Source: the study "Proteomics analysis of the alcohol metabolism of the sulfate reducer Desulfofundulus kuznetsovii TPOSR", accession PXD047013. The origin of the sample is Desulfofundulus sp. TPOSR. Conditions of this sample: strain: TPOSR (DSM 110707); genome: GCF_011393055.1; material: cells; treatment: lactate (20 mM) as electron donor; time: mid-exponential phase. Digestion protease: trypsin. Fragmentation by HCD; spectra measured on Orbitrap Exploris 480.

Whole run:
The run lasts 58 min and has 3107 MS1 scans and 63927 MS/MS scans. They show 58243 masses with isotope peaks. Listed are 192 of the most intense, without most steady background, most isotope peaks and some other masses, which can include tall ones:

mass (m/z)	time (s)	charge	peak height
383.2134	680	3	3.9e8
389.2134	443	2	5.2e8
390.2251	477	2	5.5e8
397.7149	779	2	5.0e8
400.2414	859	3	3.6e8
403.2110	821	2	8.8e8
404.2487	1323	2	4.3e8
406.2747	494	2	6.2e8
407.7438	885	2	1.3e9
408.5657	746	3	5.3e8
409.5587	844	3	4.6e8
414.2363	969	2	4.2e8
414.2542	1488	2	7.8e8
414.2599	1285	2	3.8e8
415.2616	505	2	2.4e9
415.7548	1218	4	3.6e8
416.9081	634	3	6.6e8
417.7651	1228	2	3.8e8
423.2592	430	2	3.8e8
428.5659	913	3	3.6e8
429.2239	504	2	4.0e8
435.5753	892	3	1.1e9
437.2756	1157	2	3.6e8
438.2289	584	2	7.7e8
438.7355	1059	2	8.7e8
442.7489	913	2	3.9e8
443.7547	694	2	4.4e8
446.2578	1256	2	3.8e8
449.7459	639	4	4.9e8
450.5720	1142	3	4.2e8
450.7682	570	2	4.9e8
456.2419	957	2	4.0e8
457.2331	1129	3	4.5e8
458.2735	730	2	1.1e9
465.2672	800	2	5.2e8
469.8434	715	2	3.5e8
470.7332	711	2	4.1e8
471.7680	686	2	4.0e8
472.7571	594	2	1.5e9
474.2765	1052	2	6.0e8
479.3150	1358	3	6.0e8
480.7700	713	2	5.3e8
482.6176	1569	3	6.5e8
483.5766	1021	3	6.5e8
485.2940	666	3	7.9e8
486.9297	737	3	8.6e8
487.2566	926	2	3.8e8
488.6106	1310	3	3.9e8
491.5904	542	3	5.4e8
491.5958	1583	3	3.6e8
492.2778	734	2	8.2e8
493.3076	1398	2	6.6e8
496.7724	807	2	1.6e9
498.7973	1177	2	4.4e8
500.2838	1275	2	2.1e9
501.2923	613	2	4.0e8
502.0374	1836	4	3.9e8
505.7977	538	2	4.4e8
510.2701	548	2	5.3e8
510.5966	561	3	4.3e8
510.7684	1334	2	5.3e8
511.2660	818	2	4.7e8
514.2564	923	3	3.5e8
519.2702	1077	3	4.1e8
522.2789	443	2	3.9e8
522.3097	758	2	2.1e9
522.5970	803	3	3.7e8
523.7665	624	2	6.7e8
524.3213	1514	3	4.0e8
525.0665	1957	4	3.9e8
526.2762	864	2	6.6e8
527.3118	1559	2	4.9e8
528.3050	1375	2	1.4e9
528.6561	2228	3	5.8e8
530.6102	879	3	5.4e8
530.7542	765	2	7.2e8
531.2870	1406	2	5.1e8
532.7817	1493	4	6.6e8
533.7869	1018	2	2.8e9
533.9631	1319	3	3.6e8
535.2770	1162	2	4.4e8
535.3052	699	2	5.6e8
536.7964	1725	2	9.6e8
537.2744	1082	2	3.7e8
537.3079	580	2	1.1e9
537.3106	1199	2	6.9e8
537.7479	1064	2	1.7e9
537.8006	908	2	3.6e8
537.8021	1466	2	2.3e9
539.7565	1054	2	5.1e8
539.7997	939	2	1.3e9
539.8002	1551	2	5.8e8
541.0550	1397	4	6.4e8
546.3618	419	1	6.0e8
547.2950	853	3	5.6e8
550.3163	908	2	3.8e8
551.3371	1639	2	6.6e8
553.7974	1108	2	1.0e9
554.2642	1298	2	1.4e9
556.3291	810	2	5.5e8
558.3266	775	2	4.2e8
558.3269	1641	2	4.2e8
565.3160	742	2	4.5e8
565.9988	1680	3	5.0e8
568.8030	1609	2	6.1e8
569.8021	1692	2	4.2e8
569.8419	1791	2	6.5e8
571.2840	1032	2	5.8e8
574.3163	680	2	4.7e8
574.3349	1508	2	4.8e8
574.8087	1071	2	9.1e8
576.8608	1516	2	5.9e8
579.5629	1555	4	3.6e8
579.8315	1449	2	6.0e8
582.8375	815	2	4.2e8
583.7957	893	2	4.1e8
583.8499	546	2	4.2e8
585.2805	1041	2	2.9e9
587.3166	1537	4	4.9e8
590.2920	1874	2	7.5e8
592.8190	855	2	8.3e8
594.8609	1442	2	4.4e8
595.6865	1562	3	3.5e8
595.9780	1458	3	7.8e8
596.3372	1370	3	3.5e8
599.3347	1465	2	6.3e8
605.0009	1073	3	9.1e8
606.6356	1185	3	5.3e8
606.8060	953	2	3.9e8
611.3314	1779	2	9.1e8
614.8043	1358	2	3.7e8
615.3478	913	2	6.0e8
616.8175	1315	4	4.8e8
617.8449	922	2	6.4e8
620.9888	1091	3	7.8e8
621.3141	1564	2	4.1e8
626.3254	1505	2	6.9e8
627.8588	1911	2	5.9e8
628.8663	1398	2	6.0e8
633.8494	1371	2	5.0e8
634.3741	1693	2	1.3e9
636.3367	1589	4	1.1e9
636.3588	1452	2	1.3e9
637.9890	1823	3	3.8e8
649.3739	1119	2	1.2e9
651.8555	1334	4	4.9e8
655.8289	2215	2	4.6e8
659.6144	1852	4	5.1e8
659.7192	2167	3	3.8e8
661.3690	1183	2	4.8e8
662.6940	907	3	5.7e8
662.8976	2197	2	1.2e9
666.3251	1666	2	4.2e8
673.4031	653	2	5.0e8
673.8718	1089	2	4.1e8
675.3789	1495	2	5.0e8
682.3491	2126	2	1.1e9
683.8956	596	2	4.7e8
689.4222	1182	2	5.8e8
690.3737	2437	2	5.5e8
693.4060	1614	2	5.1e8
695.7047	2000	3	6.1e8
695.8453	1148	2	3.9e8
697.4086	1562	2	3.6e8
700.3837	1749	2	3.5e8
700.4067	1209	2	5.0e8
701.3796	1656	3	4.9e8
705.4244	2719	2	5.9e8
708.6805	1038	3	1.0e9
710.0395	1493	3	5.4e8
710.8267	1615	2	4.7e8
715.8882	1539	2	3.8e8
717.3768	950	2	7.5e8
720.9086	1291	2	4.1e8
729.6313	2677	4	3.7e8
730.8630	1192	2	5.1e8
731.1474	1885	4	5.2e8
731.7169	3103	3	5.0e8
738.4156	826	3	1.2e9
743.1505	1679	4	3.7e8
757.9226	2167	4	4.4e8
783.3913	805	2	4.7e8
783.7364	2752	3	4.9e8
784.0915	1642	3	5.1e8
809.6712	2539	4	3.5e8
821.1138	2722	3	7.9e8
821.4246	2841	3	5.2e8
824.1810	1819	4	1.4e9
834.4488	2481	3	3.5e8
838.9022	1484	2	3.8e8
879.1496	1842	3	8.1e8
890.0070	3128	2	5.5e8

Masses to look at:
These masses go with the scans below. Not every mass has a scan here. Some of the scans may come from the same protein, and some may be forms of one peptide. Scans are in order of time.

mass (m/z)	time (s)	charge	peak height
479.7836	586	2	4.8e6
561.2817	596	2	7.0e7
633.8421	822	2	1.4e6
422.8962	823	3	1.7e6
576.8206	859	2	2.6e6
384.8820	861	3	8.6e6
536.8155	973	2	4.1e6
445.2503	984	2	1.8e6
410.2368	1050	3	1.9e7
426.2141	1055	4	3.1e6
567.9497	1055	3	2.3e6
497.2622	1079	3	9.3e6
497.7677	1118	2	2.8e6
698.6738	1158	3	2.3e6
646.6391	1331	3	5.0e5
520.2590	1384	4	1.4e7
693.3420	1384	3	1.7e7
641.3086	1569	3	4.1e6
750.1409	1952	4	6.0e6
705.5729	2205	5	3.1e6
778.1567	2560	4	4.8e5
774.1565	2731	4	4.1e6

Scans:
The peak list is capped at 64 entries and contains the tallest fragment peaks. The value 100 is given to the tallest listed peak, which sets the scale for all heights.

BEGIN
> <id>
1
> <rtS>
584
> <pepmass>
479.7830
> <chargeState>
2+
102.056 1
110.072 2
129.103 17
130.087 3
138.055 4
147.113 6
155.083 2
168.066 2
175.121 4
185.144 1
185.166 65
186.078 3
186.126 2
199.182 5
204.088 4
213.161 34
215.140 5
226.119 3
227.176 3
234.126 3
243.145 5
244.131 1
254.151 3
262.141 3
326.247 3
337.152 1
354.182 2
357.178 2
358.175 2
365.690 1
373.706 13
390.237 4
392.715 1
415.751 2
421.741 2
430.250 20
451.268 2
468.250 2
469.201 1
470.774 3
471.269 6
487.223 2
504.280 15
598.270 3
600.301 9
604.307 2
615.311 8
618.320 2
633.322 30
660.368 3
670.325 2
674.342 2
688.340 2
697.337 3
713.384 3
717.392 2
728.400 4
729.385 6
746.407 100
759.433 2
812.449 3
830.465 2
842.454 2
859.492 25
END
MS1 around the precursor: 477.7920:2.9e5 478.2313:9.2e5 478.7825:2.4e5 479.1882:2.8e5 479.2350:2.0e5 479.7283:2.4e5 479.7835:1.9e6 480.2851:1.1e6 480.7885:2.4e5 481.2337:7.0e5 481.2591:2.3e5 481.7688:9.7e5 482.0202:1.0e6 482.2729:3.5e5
Best candidate: VLLENKDK 0.99
Source protein: Fur family transcriptional regulator, ferric uptake regulator (SAMN02745219_00622, A0A1M6CBN9, Desulfofundulus thermosubterraneus)
Ion assignments: 147.113 = y1 +K | 262.141 = y2 +D | 390.237 = y3 +K | 504.280 = y4 +N | 633.322 = y5 +E | 746.407 = y6 +L | 373.706 = y6²⁺ | 859.492 = y7 +L | 430.250 = y7²⁺ | 213.161 = b2 +VL | 326.247 = b3 +L | 812.449 = b7 | 129.103 = y1-H2O | 130.087 = y1-NH3 | 244.131 = y2-H2O | 615.311 = y5-H2O | 728.400 = y6-H2O | 729.385 = y6-NH3 | 185.166 = a2 | 470.774 = p-H2O²⁺ | 471.269 = p-NH3²⁺ | 199.182 = internal LL-CO | 227.176 = internal LL | 243.145 = internal NK | 357.178 = internal LEN | 358.175 = internal NKD | 102.056 = immonium E

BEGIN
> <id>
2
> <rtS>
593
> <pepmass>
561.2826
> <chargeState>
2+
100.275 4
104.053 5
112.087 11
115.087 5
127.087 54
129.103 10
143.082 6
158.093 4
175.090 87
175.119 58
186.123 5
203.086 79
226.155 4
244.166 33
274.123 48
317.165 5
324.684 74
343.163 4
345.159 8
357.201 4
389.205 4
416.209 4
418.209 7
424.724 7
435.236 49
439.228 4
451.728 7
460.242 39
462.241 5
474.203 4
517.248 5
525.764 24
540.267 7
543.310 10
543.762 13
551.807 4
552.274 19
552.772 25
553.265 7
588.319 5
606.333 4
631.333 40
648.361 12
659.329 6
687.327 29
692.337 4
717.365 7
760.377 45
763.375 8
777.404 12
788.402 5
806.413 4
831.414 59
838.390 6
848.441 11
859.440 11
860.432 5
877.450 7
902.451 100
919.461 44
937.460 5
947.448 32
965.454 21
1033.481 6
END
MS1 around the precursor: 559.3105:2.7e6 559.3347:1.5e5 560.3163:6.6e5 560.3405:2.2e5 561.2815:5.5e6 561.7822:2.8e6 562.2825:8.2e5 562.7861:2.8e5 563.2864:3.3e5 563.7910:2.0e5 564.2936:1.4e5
Best candidate: AMAAEGRPYR 0.99
Source protein: Phosphoribosylamine--glycine ligase (purD, A0A1M6IV04, Desulfofundulus thermosubterraneus)
Ion assignments: 175.119 = y1 +R | 435.236 = y3 +PY | 648.361 = y5 +GR | 324.684 = y5²⁺ | 777.404 = y6 +E | 389.205 = y6²⁺ | 848.441 = y7 +A | 424.724 = y7²⁺ | 460.242 = y8²⁺ +A | 525.764 = y9²⁺ +M | 203.086 = b2 +AM | 274.123 = b3 +A | 345.159 = b4 +A | 474.203 = b5 +E | 687.327 = b7 +GR | 947.448 = b9 +PY | 158.093 = y1-NH3 | 418.209 = y3-NH3 | 631.333 = y5-NH3 | 760.377 = y6-NH3 | 831.414 = y7-NH3 | 416.209 = y7-NH3²⁺ | 902.451 = y8-NH3 | 451.728 = y8-NH3²⁺ | 517.248 = y9-NH3²⁺ | 175.090 = a2 | 317.165 = a4 | 659.329 = a7 | 552.274 = p-H2O²⁺ | 552.772 = p-NH3²⁺ | 115.087 = internal AA-CO | 143.082 = internal AA | 104.053 = immonium M | 112.087 = immonium R-NH3

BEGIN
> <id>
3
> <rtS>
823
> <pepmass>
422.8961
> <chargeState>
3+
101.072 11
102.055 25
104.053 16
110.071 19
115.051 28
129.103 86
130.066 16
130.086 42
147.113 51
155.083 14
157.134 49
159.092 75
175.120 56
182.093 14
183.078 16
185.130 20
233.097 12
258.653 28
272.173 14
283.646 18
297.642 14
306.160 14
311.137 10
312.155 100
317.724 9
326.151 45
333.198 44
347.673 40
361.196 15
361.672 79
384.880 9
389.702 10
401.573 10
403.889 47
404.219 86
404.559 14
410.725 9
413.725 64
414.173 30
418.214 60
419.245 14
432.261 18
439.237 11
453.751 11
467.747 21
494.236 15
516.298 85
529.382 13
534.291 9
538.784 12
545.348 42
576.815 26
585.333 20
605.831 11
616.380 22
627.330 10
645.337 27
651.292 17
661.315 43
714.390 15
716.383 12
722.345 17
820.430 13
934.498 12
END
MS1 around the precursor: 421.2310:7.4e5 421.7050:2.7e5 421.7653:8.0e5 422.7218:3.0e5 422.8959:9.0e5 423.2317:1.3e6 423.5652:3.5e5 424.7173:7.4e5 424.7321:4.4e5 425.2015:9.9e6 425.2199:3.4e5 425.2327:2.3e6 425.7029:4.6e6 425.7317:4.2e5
Best candidate: GGGGREHALVWK 0.99
Source protein: Phosphoribosylamine--glycine ligase (purD, A0A1M6IV04, Desulfofundulus thermosubterraneus)
Ion assignments: 147.113 = y1 +K | 333.198 = y2 +W | 432.261 = y3 +V | 545.348 = y4 +L | 616.380 = y5 +A | 576.815 = y10²⁺ | 384.880 = y10³⁺ | 403.889 = y11³⁺ +G | 115.051 = b2 +GG | 651.292 = b7 | 326.151 = b7²⁺ | 722.345 = b8 +A | 361.672 = b8²⁺ | 418.214 = b9²⁺ +L | 934.498 = b10 +V | 467.747 = b10²⁺ | 129.103 = y1-H2O | 130.086 = y1-NH3 | 102.055 = immonium E | 110.071 = immonium H | 159.092 = immonium W

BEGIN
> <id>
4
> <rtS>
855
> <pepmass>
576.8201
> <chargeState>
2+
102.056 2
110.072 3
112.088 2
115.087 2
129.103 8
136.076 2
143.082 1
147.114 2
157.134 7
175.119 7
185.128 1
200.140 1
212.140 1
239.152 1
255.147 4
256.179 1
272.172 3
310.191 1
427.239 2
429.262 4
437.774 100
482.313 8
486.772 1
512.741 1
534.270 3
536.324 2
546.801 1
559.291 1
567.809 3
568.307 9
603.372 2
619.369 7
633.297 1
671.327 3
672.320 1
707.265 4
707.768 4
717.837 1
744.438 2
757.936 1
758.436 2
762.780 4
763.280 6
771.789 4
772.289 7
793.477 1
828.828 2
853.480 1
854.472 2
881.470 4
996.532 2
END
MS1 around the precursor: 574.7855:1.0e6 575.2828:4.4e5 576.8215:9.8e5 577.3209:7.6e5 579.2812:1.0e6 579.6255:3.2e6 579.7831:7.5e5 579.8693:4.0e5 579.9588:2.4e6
Best candidate: YDVRHPLPR 0.98
Source protein: N(4)-bis(aminopropyl)spermidine synthase (bpsA, A0A1M6B2Q3, Desulfofundulus thermosubterraneus)
Ion assignments: 175.119 = y1 +R | 272.172 = y2 +P | 482.313 = y4 +PL | 619.369 = y5 +H | 310.191 = y5²⁺ | 437.774 = y7²⁺ +VR | 534.270 = b4 | 671.327 = b5 +H | 881.470 = b7 +PL | 255.147 = y2-NH3 | 429.262 = y7-NH3²⁺ | 486.772 = y8-NH3²⁺ | 567.809 = p-H2O²⁺ | 568.307 = p-NH3²⁺ | 256.179 = internal VR | 110.072 = immonium H | 112.088 = immonium R-NH3 | 136.076 = immonium Y

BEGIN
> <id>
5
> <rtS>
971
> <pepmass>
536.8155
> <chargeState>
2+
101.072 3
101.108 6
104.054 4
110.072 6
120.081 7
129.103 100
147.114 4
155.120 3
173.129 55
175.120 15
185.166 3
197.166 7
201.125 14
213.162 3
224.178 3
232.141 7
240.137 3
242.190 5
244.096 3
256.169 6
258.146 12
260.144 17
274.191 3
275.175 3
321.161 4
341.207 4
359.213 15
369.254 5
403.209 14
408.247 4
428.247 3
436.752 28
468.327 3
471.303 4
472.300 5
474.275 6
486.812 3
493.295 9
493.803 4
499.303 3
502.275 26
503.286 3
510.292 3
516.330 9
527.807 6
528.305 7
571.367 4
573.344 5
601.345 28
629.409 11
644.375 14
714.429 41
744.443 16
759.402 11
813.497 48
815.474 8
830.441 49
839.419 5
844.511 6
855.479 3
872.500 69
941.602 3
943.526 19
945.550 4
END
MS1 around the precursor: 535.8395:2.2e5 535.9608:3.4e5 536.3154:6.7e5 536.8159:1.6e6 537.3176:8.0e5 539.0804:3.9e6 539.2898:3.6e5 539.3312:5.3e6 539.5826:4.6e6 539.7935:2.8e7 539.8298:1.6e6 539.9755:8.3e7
Best candidate: MKVLVVGGGGR 0.90
Source protein: Phosphoribosylamine--glycine ligase (purD, A0A1M6IV04, Desulfofundulus thermosubterraneus)
Ion assignments: 175.120 = y1 +R | 232.141 = y2 +G | 403.209 = y5 +GGG | 502.275 = y6 +V | 601.345 = y7 +V | 714.429 = y8 +L | 813.497 = y9 +V | 941.602 = y10 +K | 471.303 = y10²⁺ | 260.144 = b2 +MK | 359.213 = b3 +V | 472.300 = b4 +L | 571.367 = b5 +V | 341.207 = b3-H2O | 528.305 = p-NH3²⁺ | 256.169 = internal VVG | 369.254 = internal LVVG | 101.108 = immonium K | 104.054 = immonium M

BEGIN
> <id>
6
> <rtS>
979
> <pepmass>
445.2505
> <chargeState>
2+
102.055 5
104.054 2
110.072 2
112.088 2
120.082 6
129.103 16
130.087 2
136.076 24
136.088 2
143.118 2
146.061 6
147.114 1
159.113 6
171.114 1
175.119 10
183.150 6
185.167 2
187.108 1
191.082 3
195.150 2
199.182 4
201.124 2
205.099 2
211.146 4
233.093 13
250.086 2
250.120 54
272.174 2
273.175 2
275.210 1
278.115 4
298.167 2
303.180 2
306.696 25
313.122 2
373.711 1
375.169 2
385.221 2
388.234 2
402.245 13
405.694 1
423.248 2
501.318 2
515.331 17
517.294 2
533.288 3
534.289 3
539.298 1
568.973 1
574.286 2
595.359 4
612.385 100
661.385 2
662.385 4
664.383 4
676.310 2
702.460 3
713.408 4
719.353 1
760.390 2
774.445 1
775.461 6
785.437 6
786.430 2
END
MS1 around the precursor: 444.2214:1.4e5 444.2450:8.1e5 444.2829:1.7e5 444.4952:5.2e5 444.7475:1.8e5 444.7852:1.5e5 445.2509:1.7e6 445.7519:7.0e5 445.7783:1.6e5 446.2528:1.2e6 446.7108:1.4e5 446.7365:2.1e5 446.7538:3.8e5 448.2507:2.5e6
Best candidate: NYPLVQR 0.90
Source protein: N(4)-bis(aminopropyl)spermidine synthase (bpsA, A0A1M6B2Q3, Desulfofundulus thermosubterraneus)
Ion assignments: 175.119 = y1 +R | 303.180 = y2 +Q | 402.245 = y3 +V | 515.331 = y4 +L | 612.385 = y5 +P | 306.696 = y5²⁺ | 388.234 = y6²⁺ +Y | 278.115 = b2 +NY | 375.169 = b3 +P | 385.221 = y3-NH3 | 595.359 = y5-NH3 | 250.120 = a2 | 183.150 = internal PL-CO | 211.146 = internal PL | 112.088 = immonium R-NH3 | 136.076 = immonium Y

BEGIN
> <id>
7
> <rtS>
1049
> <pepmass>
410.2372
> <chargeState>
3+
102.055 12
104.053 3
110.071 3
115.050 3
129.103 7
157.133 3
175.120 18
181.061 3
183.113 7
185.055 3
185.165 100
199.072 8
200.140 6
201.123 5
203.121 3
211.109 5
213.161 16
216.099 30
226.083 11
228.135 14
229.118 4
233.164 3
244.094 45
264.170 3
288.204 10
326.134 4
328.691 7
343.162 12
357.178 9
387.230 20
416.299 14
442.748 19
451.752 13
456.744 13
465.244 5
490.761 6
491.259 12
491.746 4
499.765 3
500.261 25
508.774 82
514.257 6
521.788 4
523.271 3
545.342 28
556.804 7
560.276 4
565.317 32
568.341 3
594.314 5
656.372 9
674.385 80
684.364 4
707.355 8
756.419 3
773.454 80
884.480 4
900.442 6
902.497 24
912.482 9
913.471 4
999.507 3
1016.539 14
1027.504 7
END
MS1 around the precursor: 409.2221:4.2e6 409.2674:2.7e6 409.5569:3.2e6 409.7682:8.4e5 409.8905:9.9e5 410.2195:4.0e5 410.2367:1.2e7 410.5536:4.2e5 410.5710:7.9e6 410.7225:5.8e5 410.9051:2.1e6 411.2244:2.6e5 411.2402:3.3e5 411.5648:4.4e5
Best candidate: VINEVEEKLR 0.99
Source protein: Fur family transcriptional regulator, ferric uptake regulator (SAMN02745219_00622, A0A1M6CBN9, Desulfofundulus thermosubterraneus)
Ion assignments: 175.120 = y1 +R | 288.204 = y2 +L | 416.299 = y3 +K | 545.342 = y4 +E | 674.385 = y5 +E | 773.454 = y6 +V | 387.230 = y6²⁺ | 902.497 = y7 +E | 451.752 = y7²⁺ | 1016.539 = y8 +N | 508.774 = y8²⁺ | 565.317 = y9²⁺ +I | 213.161 = b2 +VI | 684.364 = b6 | 200.140 = y3-NH3²⁺ | 264.170 = y4-H2O²⁺ | 656.372 = y5-H2O | 328.691 = y5-H2O²⁺ | 884.480 = y7-H2O | 442.748 = y7-H2O²⁺ | 999.507 = y8-NH3 | 499.765 = y8-H2O²⁺ | 500.261 = y8-NH3²⁺ | 556.804 = y9-NH3²⁺ | 185.165 = a2 | 201.123 = internal EV-CO | 211.109 = internal EV-H2O | 216.099 = internal NE-CO | 226.083 = internal NE-H2O | 228.135 = internal IN | 229.118 = internal EV | 244.094 = internal NE | 343.162 = internal NEV | 357.178 = internal INE | 102.055 = immonium E

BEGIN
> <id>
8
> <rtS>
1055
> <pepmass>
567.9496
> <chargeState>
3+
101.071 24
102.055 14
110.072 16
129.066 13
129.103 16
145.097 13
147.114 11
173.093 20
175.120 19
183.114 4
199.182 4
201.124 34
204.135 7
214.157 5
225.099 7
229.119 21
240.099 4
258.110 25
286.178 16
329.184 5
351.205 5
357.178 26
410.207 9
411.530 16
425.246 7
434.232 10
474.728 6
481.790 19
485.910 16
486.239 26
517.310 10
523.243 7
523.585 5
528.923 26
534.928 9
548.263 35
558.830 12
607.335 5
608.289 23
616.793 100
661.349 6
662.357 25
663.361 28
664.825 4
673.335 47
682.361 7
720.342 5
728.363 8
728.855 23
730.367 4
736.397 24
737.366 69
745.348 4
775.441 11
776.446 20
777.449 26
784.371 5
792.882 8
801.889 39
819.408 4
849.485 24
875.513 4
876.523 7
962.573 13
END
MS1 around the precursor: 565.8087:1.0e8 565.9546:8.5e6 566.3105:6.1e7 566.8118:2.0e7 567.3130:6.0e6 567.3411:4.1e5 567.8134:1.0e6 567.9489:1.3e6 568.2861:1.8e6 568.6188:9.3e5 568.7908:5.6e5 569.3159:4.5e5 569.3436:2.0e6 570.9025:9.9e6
Best candidate: VEQIHFEGMHYRR 0.99
Source protein: Phosphoribosylamine--glycine ligase (purD, A0A1M6IV04, Desulfofundulus thermosubterraneus)
Ion assignments: 175.120 = y1 +R | 819.408 = y6 | 410.207 = y6²⁺ | 474.728 = y7²⁺ +E | 548.263 = y8²⁺ +F | 616.793 = y9²⁺ +H | 673.335 = y10²⁺ +I | 737.366 = y11²⁺ +Q | 801.889 = y12²⁺ +E | 534.928 = y12³⁺ | 229.119 = b2 +VE | 357.178 = b3 +Q | 664.825 = y10-NH3²⁺ | 728.363 = y11-H2O²⁺ | 728.855 = y11-NH3²⁺ | 792.882 = y12-H2O²⁺ | 201.124 = a2 | 329.184 = a3 | 240.099 = internal EQ-H2O | 258.110 = internal EQ | 101.071 = immonium Q | 102.055 = immonium E | 110.072 = immonium H

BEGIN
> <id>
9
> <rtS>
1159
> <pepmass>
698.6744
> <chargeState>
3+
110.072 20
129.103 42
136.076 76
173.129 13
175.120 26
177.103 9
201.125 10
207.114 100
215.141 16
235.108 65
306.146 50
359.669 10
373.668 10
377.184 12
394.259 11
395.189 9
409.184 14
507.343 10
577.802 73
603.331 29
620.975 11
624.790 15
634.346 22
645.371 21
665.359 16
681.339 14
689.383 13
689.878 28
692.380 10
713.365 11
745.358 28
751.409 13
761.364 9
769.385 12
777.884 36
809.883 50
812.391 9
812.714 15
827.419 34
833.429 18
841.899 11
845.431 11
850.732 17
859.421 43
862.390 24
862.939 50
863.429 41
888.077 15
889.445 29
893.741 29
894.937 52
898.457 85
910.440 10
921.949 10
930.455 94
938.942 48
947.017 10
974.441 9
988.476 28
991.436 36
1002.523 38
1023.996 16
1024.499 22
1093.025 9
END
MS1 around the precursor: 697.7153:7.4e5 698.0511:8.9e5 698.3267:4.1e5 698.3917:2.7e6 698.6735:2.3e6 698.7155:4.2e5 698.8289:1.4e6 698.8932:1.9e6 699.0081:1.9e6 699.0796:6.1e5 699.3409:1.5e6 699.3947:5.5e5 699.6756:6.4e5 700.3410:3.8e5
Best candidate: AYAAVEQIHFEGM[Oxidation]HYRR 0.99
Source protein: Phosphoribosylamine--glycine ligase (purD, A0A1M6IV04, Desulfofundulus thermosubterraneus)
Ion assignments: 175.120 = y1 +R | 624.790 = y9²⁺ | 681.339 = y10²⁺ +I | 745.358 = y11²⁺ +Q | 809.883 = y12²⁺ +E | 859.421 = y13²⁺ +V | 894.937 = y14²⁺ +A | 930.455 = y15²⁺ +A | 235.108 = b2 +AY | 306.146 = b3 +A | 377.184 = b4 +A | 713.365 = y11-CH4SO²⁺ | 777.884 = y12-CH4SO²⁺ | 827.419 = y13-CH4SO²⁺ | 862.939 = y14-CH4SO²⁺ | 898.457 = y15-CH4SO²⁺ | 921.949 = y15-NH3²⁺ | 207.114 = a2 | 110.072 = immonium H | 136.076 = immonium Y

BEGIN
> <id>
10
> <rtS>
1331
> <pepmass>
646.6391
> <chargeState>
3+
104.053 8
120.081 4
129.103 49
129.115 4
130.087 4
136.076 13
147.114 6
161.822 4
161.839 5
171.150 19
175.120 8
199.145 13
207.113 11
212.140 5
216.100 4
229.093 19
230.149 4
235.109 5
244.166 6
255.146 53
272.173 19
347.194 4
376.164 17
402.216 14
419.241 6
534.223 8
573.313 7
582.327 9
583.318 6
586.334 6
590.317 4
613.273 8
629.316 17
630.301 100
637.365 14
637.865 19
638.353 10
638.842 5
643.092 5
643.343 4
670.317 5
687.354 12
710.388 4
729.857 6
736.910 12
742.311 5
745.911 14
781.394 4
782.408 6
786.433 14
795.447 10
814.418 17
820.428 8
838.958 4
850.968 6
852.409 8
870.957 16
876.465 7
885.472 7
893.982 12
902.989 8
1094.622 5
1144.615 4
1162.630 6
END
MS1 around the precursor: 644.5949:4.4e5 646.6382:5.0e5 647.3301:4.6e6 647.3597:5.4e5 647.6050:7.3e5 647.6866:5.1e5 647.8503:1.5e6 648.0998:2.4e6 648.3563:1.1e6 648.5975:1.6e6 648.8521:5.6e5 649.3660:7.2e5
Compared with scan 9, this peptide measures about 156.11 Da lighter. Shared peaks include that scan's b2 and y1. Shifted by that mass, divided by the ion's charge: that scan's y15²⁺ to 852.409 (y14²⁺ here).
Best candidate: AYAAVEQIHFEGM[Oxidation]HYR 0.60
Source protein: Phosphoribosylamine--glycine ligase (purD, A0A1M6IV04, Desulfofundulus thermosubterraneus), if the peptide is right
Ion assignments: 175.120 = y1 +R | 852.409 = y14²⁺ | 235.109 = b2 +AY | 630.301 = b11²⁺ | 207.113 = a2 | 104.053 = immonium M | 120.081 = immonium F | 129.115 = immonium R | 136.076 = immonium Y

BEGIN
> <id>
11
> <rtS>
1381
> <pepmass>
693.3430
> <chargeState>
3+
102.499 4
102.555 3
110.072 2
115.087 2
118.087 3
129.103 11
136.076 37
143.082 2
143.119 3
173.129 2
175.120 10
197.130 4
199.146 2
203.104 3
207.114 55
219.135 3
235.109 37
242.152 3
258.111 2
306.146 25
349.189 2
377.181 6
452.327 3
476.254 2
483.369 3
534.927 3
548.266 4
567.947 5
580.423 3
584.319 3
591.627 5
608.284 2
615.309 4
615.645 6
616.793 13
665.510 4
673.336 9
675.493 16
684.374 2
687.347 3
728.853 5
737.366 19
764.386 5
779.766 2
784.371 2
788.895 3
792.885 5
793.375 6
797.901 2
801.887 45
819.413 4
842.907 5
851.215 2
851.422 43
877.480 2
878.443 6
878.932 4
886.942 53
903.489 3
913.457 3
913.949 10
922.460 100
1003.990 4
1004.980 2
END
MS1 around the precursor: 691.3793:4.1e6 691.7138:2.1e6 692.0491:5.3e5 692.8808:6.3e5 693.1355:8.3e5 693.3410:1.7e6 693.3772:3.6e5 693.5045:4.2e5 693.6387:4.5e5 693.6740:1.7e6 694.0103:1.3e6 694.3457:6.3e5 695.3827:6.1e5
Compared with scan 9, the neutral mass is about 15.99 Da lighter. The peaks in common include that scan's b2, b3, b4 and y1. Moved by the same mass, divided by the ion's charge: that scan's y9²⁺ to 616.793, y10²⁺ to 673.336, y11²⁺ to 737.366, y12²⁺ to 801.887, y13²⁺ to 851.422.
Best candidate: AYAAVEQIHFEGMHYRR 0.99
Source protein: Phosphoribosylamine--glycine ligase (purD, A0A1M6IV04, Desulfofundulus thermosubterraneus)
Ion assignments: 175.120 = y1 +R | 819.413 = y6 | 548.266 = y8²⁺ +FE | 616.793 = y9²⁺ +H | 673.336 = y10²⁺ +I | 737.366 = y11²⁺ +Q | 801.887 = y12²⁺ +E | 851.422 = y13²⁺ +V | 886.942 = y14²⁺ +A | 591.627 = y14³⁺ | 922.460 = y15²⁺ +A | 615.309 = y15³⁺ | 1003.990 = y16²⁺ +Y | 235.109 = b2 +AY | 306.146 = b3 +A | 377.181 = b4 +A | 476.254 = b5 +V | 608.284 = y9-NH3²⁺ | 728.853 = y11-NH3²⁺ | 792.885 = y12-H2O²⁺ | 793.375 = y12-NH3²⁺ | 842.907 = y13-NH3²⁺ | 913.457 = y15-H2O²⁺ | 913.949 = y15-NH3²⁺ | 207.114 = a2 | 349.189 = a4 | 115.087 = internal AA-CO | 143.082 = internal AA | 242.152 = internal QI | 258.111 = internal EQ | 110.072 = immonium H | 136.076 = immonium Y | 615.645 = y15³⁺ M+1

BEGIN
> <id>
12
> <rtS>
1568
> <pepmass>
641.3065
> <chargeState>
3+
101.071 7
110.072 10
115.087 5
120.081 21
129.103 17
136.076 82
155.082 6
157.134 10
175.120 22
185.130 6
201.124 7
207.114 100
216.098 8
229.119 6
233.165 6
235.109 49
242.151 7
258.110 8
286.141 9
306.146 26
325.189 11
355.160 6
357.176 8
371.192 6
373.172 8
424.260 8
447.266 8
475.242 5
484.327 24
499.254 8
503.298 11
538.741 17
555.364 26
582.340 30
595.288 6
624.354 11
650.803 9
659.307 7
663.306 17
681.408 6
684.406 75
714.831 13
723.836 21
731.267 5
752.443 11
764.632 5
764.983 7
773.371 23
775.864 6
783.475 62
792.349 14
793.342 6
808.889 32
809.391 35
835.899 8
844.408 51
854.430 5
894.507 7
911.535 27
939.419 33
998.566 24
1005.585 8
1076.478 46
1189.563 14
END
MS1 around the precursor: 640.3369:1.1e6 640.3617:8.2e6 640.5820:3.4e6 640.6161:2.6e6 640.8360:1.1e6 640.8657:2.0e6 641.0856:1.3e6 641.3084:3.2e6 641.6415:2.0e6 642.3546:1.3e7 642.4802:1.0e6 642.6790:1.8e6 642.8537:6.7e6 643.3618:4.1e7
Relative to scan 11, the neutral mass is about 156.11 Da lighter. The peaks in common include scan 11's b2, b3 and y1. Shifted by that mass, divided by the ion's charge: that scan's y6 to 663.306 (y5 here), y9²⁺ to 538.741 (y8²⁺ here), y10²⁺ to 595.288 (y9²⁺ here), y12²⁺ to 723.836 (y11²⁺ here), y13²⁺ to 773.371 (y12²⁺ here).
Best candidate: AYAAVEQIHFEGMHYR 0.99
Source protein: Phosphoribosylamine--glycine ligase (purD, A0A1M6IV04, Desulfofundulus thermosubterraneus)
Ion assignments: 175.120 = y1 +R | 475.242 = y3 +HY | 663.306 = y5 +GM | 792.349 = y6 +E | 939.419 = y7 +F | 1076.478 = y8 +H | 538.741 = y8²⁺ | 1189.563 = y9 +I | 595.288 = y9²⁺ | 723.836 = y11²⁺ +EQ | 773.371 = y12²⁺ +V | 808.889 = y13²⁺ +A | 844.408 = y14²⁺ +A | 235.109 = b2 +AY | 306.146 = b3 +A | 650.803 = y10-NH3²⁺ | 714.831 = y11-H2O²⁺ | 835.899 = y14-NH3²⁺ | 207.114 = a2 | 201.124 = internal VE-CO | 229.119 = internal VE | 242.151 = internal QI | 258.110 = internal EQ | 357.176 = internal VEQ | 371.192 = internal EQI | 101.071 = immonium Q | 110.072 = immonium H | 120.081 = immonium F | 136.076 = immonium Y | 809.391 = y13²⁺ M+1

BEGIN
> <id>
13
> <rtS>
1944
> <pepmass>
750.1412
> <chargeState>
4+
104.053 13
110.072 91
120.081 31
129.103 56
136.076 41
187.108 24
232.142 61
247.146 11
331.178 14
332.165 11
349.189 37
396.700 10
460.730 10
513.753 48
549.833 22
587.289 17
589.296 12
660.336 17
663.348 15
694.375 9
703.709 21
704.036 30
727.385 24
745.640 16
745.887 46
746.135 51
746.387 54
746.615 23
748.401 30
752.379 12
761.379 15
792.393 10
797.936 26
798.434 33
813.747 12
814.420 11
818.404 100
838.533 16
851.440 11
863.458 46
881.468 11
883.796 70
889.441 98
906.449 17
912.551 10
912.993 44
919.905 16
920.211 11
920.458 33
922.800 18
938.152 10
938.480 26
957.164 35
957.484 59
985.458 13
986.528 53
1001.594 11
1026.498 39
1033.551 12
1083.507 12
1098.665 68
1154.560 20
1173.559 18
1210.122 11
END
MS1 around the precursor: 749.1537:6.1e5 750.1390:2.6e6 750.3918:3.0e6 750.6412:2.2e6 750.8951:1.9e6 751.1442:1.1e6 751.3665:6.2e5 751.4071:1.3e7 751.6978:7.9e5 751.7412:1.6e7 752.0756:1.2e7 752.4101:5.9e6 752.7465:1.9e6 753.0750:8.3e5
Best candidate: KGYPISGLDRVPPDVMVFHAGTALEDGR 0.99
Source protein: Phosphoribosylamine--glycine ligase (purD, A0A1M6IV04, Desulfofundulus thermosubterraneus)
Ion assignments: 232.142 = y2 +GR | 589.296 = y5 +LED | 660.336 = y6 +A | 761.379 = y7 +T | 818.404 = y8 +G | 889.441 = y9 +A | 1026.498 = y10 +H | 513.753 = y10²⁺ | 1173.559 = y11 +F | 587.289 = y11²⁺ | 906.449 = y17²⁺ | 813.747 = y23³⁺ | 851.440 = y24³⁺ +I | 883.796 = y25³⁺ +P | 938.152 = y26³⁺ +Y | 957.164 = y27³⁺ +G | 349.189 = b3 +KGY | 748.401 = b14²⁺ | 797.936 = b15²⁺ +V | 863.458 = b16²⁺ +M | 912.993 = b17²⁺ +V | 986.528 = b18²⁺ +F | 703.709 = b19³⁺ +H | 727.385 = b20³⁺ +A | 746.387 = b21³⁺ +G | 922.800 = b26³⁺ | 331.178 = b3-H2O | 332.165 = b3-NH3 | 745.640 = p-H2O⁴⁺ | 745.887 = p-NH3⁴⁺ | 247.146 = internal VF | 104.053 = immonium M | 110.072 = immonium H | 120.081 = immonium F | 136.076 = immonium Y | 746.135 = p-NH3⁴⁺ M+1 | 798.434 = b15²⁺ M+1 | 938.480 = y26³⁺ M+1

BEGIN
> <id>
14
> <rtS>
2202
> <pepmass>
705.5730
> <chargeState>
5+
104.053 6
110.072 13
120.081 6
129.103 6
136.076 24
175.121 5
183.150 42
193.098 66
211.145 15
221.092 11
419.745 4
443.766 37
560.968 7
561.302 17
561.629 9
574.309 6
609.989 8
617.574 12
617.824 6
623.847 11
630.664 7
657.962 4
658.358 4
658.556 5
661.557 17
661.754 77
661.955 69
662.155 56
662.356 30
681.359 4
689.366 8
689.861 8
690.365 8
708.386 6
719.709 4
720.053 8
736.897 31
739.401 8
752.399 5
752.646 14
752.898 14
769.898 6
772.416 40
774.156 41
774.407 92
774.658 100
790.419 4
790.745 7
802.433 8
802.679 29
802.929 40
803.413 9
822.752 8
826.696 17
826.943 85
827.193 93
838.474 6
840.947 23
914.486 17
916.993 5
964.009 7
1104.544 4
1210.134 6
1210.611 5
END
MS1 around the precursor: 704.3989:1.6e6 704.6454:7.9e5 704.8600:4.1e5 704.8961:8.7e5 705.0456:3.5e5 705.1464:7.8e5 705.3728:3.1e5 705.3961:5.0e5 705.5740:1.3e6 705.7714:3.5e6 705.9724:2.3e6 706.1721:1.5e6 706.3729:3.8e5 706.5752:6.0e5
Best candidate: GYPISGLDRVPPDVMVFHAGTALEDGR[Methyl]VVTAGGR 0.30
Source protein: Phosphoribosylamine--glycine ligase (purD, A0A1M6IV04, Desulfofundulus thermosubterraneus), if the peptide is right
Ion assignments: 175.121 = y1 +R | 443.766 = y9²⁺ | 708.386 = y14²⁺ | 736.897 = y15²⁺ +G | 772.416 = y16²⁺ +A | 840.947 = y17²⁺ +H | 560.968 = y17³⁺ | 914.486 = y18²⁺ +F | 609.989 = y18³⁺ | 964.009 = y19²⁺ +V | 719.709 = y21³⁺ +VM | 790.419 = y23³⁺ +PD | 822.752 = y24³⁺ +P | 661.557 = y32⁵⁺ | 221.092 = b2 +GY | 617.824 = b12-H2O²⁺ | 193.098 = a2 | 104.053 = immonium M | 110.072 = immonium H | 120.081 = immonium F | 136.076 = immonium Y

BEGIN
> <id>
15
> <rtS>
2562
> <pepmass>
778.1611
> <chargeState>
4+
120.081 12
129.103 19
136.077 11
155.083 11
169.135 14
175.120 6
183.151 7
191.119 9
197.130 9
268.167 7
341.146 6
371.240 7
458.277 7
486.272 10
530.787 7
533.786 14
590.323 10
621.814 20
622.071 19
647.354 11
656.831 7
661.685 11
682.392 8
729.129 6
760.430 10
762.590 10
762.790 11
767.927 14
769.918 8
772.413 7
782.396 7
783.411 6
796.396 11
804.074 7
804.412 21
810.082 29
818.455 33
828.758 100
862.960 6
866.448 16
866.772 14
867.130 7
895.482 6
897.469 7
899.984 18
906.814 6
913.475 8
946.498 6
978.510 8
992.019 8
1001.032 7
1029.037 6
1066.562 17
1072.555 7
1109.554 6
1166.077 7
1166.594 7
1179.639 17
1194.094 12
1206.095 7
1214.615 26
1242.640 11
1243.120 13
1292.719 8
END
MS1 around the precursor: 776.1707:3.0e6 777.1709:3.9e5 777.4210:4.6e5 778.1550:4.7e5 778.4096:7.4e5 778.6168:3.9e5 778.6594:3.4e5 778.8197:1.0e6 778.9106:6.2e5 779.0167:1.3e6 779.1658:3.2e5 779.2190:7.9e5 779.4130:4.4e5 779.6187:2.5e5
Best candidate: AFGPLPVPDTNW[Oxidation]YTSNFFRLEAVAKPR 0.40
Source protein: N(4)-bis(aminopropyl)spermidine synthase (bpsA, A0A1M6B2Q3, Desulfofundulus thermosubterraneus), if the peptide is right
Ion assignments: 175.120 = y1 +R | 767.927 = y13²⁺ | 818.455 = y14²⁺ +T | 899.984 = y15²⁺ +Y | 1001.032 = y16²⁺ +W[Oxidation] | 1166.077 = y19²⁺ +DTN | 1214.615 = y20²⁺ +P | 810.082 = y20³⁺ | 486.272 = b5 | 682.392 = b7 +PV | 1109.554 = b11 | 992.019 = y16-H2O²⁺ | 1206.095 = y20-NH3²⁺ | 191.119 = a2 | 458.277 = a5 | 268.167 = internal GPL | 120.081 = immonium F | 136.077 = immonium Y

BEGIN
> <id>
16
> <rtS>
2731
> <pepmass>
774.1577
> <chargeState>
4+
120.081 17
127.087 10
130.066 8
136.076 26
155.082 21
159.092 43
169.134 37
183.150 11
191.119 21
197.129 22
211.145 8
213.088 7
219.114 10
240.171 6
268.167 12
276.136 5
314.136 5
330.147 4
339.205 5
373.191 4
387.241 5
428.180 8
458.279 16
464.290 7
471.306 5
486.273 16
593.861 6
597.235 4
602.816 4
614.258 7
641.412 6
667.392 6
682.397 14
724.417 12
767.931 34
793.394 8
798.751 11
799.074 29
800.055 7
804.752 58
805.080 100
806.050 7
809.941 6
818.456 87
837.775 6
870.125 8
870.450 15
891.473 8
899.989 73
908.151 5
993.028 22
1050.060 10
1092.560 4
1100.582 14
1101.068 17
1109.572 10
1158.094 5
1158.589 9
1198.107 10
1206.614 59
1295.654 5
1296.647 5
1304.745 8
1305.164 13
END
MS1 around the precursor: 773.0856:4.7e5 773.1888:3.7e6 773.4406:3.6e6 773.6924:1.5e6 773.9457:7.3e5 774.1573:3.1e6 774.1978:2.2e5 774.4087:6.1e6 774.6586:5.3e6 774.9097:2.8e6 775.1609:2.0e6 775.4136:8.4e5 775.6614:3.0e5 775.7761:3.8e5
Best candidate: AFGPLPVPDTNWYTSNFFRLEAVAKPR 0.99
Source protein: N(4)-bis(aminopropyl)spermidine synthase (bpsA, A0A1M6B2Q3, Desulfofundulus thermosubterraneus)
Ion assignments: 471.306 = y4 | 641.412 = y6 +AV | 593.861 = y10²⁺ | 667.392 = y11²⁺ +F | 724.417 = y12²⁺ +N | 767.931 = y13²⁺ +S | 818.456 = y14²⁺ +T | 899.989 = y15²⁺ +Y | 993.028 = y16²⁺ +W | 1050.060 = y17²⁺ +N | 1100.582 = y18²⁺ +T | 1158.094 = y19²⁺ +D | 1206.614 = y20²⁺ +P | 804.752 = y20³⁺ | 837.775 = y21³⁺ +V | 870.125 = y22³⁺ +P | 219.114 = b2 +AF | 276.136 = b3 +G | 373.191 = b4 +P | 486.273 = b5 +L | 682.397 = b7 +PV | 1109.572 = b11 | 1295.654 = b12 +W | 809.941 = y14-NH3²⁺ | 891.473 = y15-NH3²⁺ | 1198.107 = y20-NH3²⁺ | 1092.560 = b11-NH3 | 191.119 = a2 | 458.279 = a5 | 127.087 = internal GP-CO | 155.082 = internal GP | 169.134 = internal PV-CO | 183.150 = internal PL-CO | 197.129 = internal PV | 211.145 = internal PL | 213.088 = internal PD | 268.167 = internal GPL | 314.136 = internal PDT | 428.180 = internal PDTN | 614.258 = internal PDTNW | 120.081 = immonium F | 136.076 = immonium Y | 159.092 = immonium W | 805.080 = y20³⁺ M+1 | 1158.589 = y19²⁺ M+1 | 1296.647 = b12 M+1

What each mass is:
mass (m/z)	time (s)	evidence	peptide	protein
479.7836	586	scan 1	VLLENKDK	Fur family transcriptional regulator, ferric uptake regulator (A0A1M6CBN9)
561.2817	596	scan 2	AMAAEGRPYR	purD
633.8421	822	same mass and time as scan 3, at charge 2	GGGGREHALVWK	purD
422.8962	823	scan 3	GGGGREHALVWK	purD
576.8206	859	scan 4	YDVRHPLPR	bpsA
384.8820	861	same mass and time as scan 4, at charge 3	YDVRHPLPR	bpsA
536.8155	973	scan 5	MKVLVVGGGGR	purD
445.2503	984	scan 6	NYPLVQR	bpsA
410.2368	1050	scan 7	VINEVEEKLR	Fur family transcriptional regulator, ferric uptake regulator (A0A1M6CBN9)
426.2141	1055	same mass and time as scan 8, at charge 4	VEQIHFEGMHYRR	purD
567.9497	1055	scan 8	VEQIHFEGMHYRR	purD
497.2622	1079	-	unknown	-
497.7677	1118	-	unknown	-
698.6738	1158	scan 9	AYAAVEQIHFEGM[Oxidation]HYRR	purD
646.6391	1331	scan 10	AYAAVEQIHFEGM[Oxidation]HYR (uncertain)	purD, if the peptide is right
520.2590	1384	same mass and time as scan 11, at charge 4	AYAAVEQIHFEGMHYRR	purD
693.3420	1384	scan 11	AYAAVEQIHFEGMHYRR	purD
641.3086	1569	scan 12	AYAAVEQIHFEGMHYR	purD
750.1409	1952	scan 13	KGYPISGLDRVPPDVMVFHAGTALEDGR	purD
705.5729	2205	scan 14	GYPISGLDRVPPDVMVFHAGTALEDGR[Methyl]VVTAGGR (only a guess)	purD, if the peptide is right
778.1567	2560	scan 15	AFGPLPVPDTNW[Oxidation]YTSNFFRLEAVAKPR (only a guess)	bpsA, if the peptide is right
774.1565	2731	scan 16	AFGPLPVPDTNWYTSNFFRLEAVAKPR	bpsA

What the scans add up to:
- Scans 1 and 7: 2 peptides of Fur family transcriptional regulator, ferric uptake regulator (SAMN02745219_00622, A0A1M6CBN9, Desulfofundulus thermosubterraneus). These scans cover residues 4-13 and 29-36 of its 149 residues.
- Scans 2, 3, 5, 8, 9, 11, 12 and 13: 7 peptides of Phosphoribosylamine--glycine ligase (purD, A0A1M6IV04, Desulfofundulus thermosubterraneus). These scans cover residues 1-18, 256-265, 344-371 and 396-412 of its 425 residues. Scans 10 and 14 may belong here too.
- Scans 4, 6 and 16: 3 peptides of N(4)-bis(aminopropyl)spermidine synthase (bpsA, A0A1M6B2Q3, Desulfofundulus thermosubterraneus). These scans cover residues 193-201 and 288-321 of its 345 residues. Scan 15 may belong here too.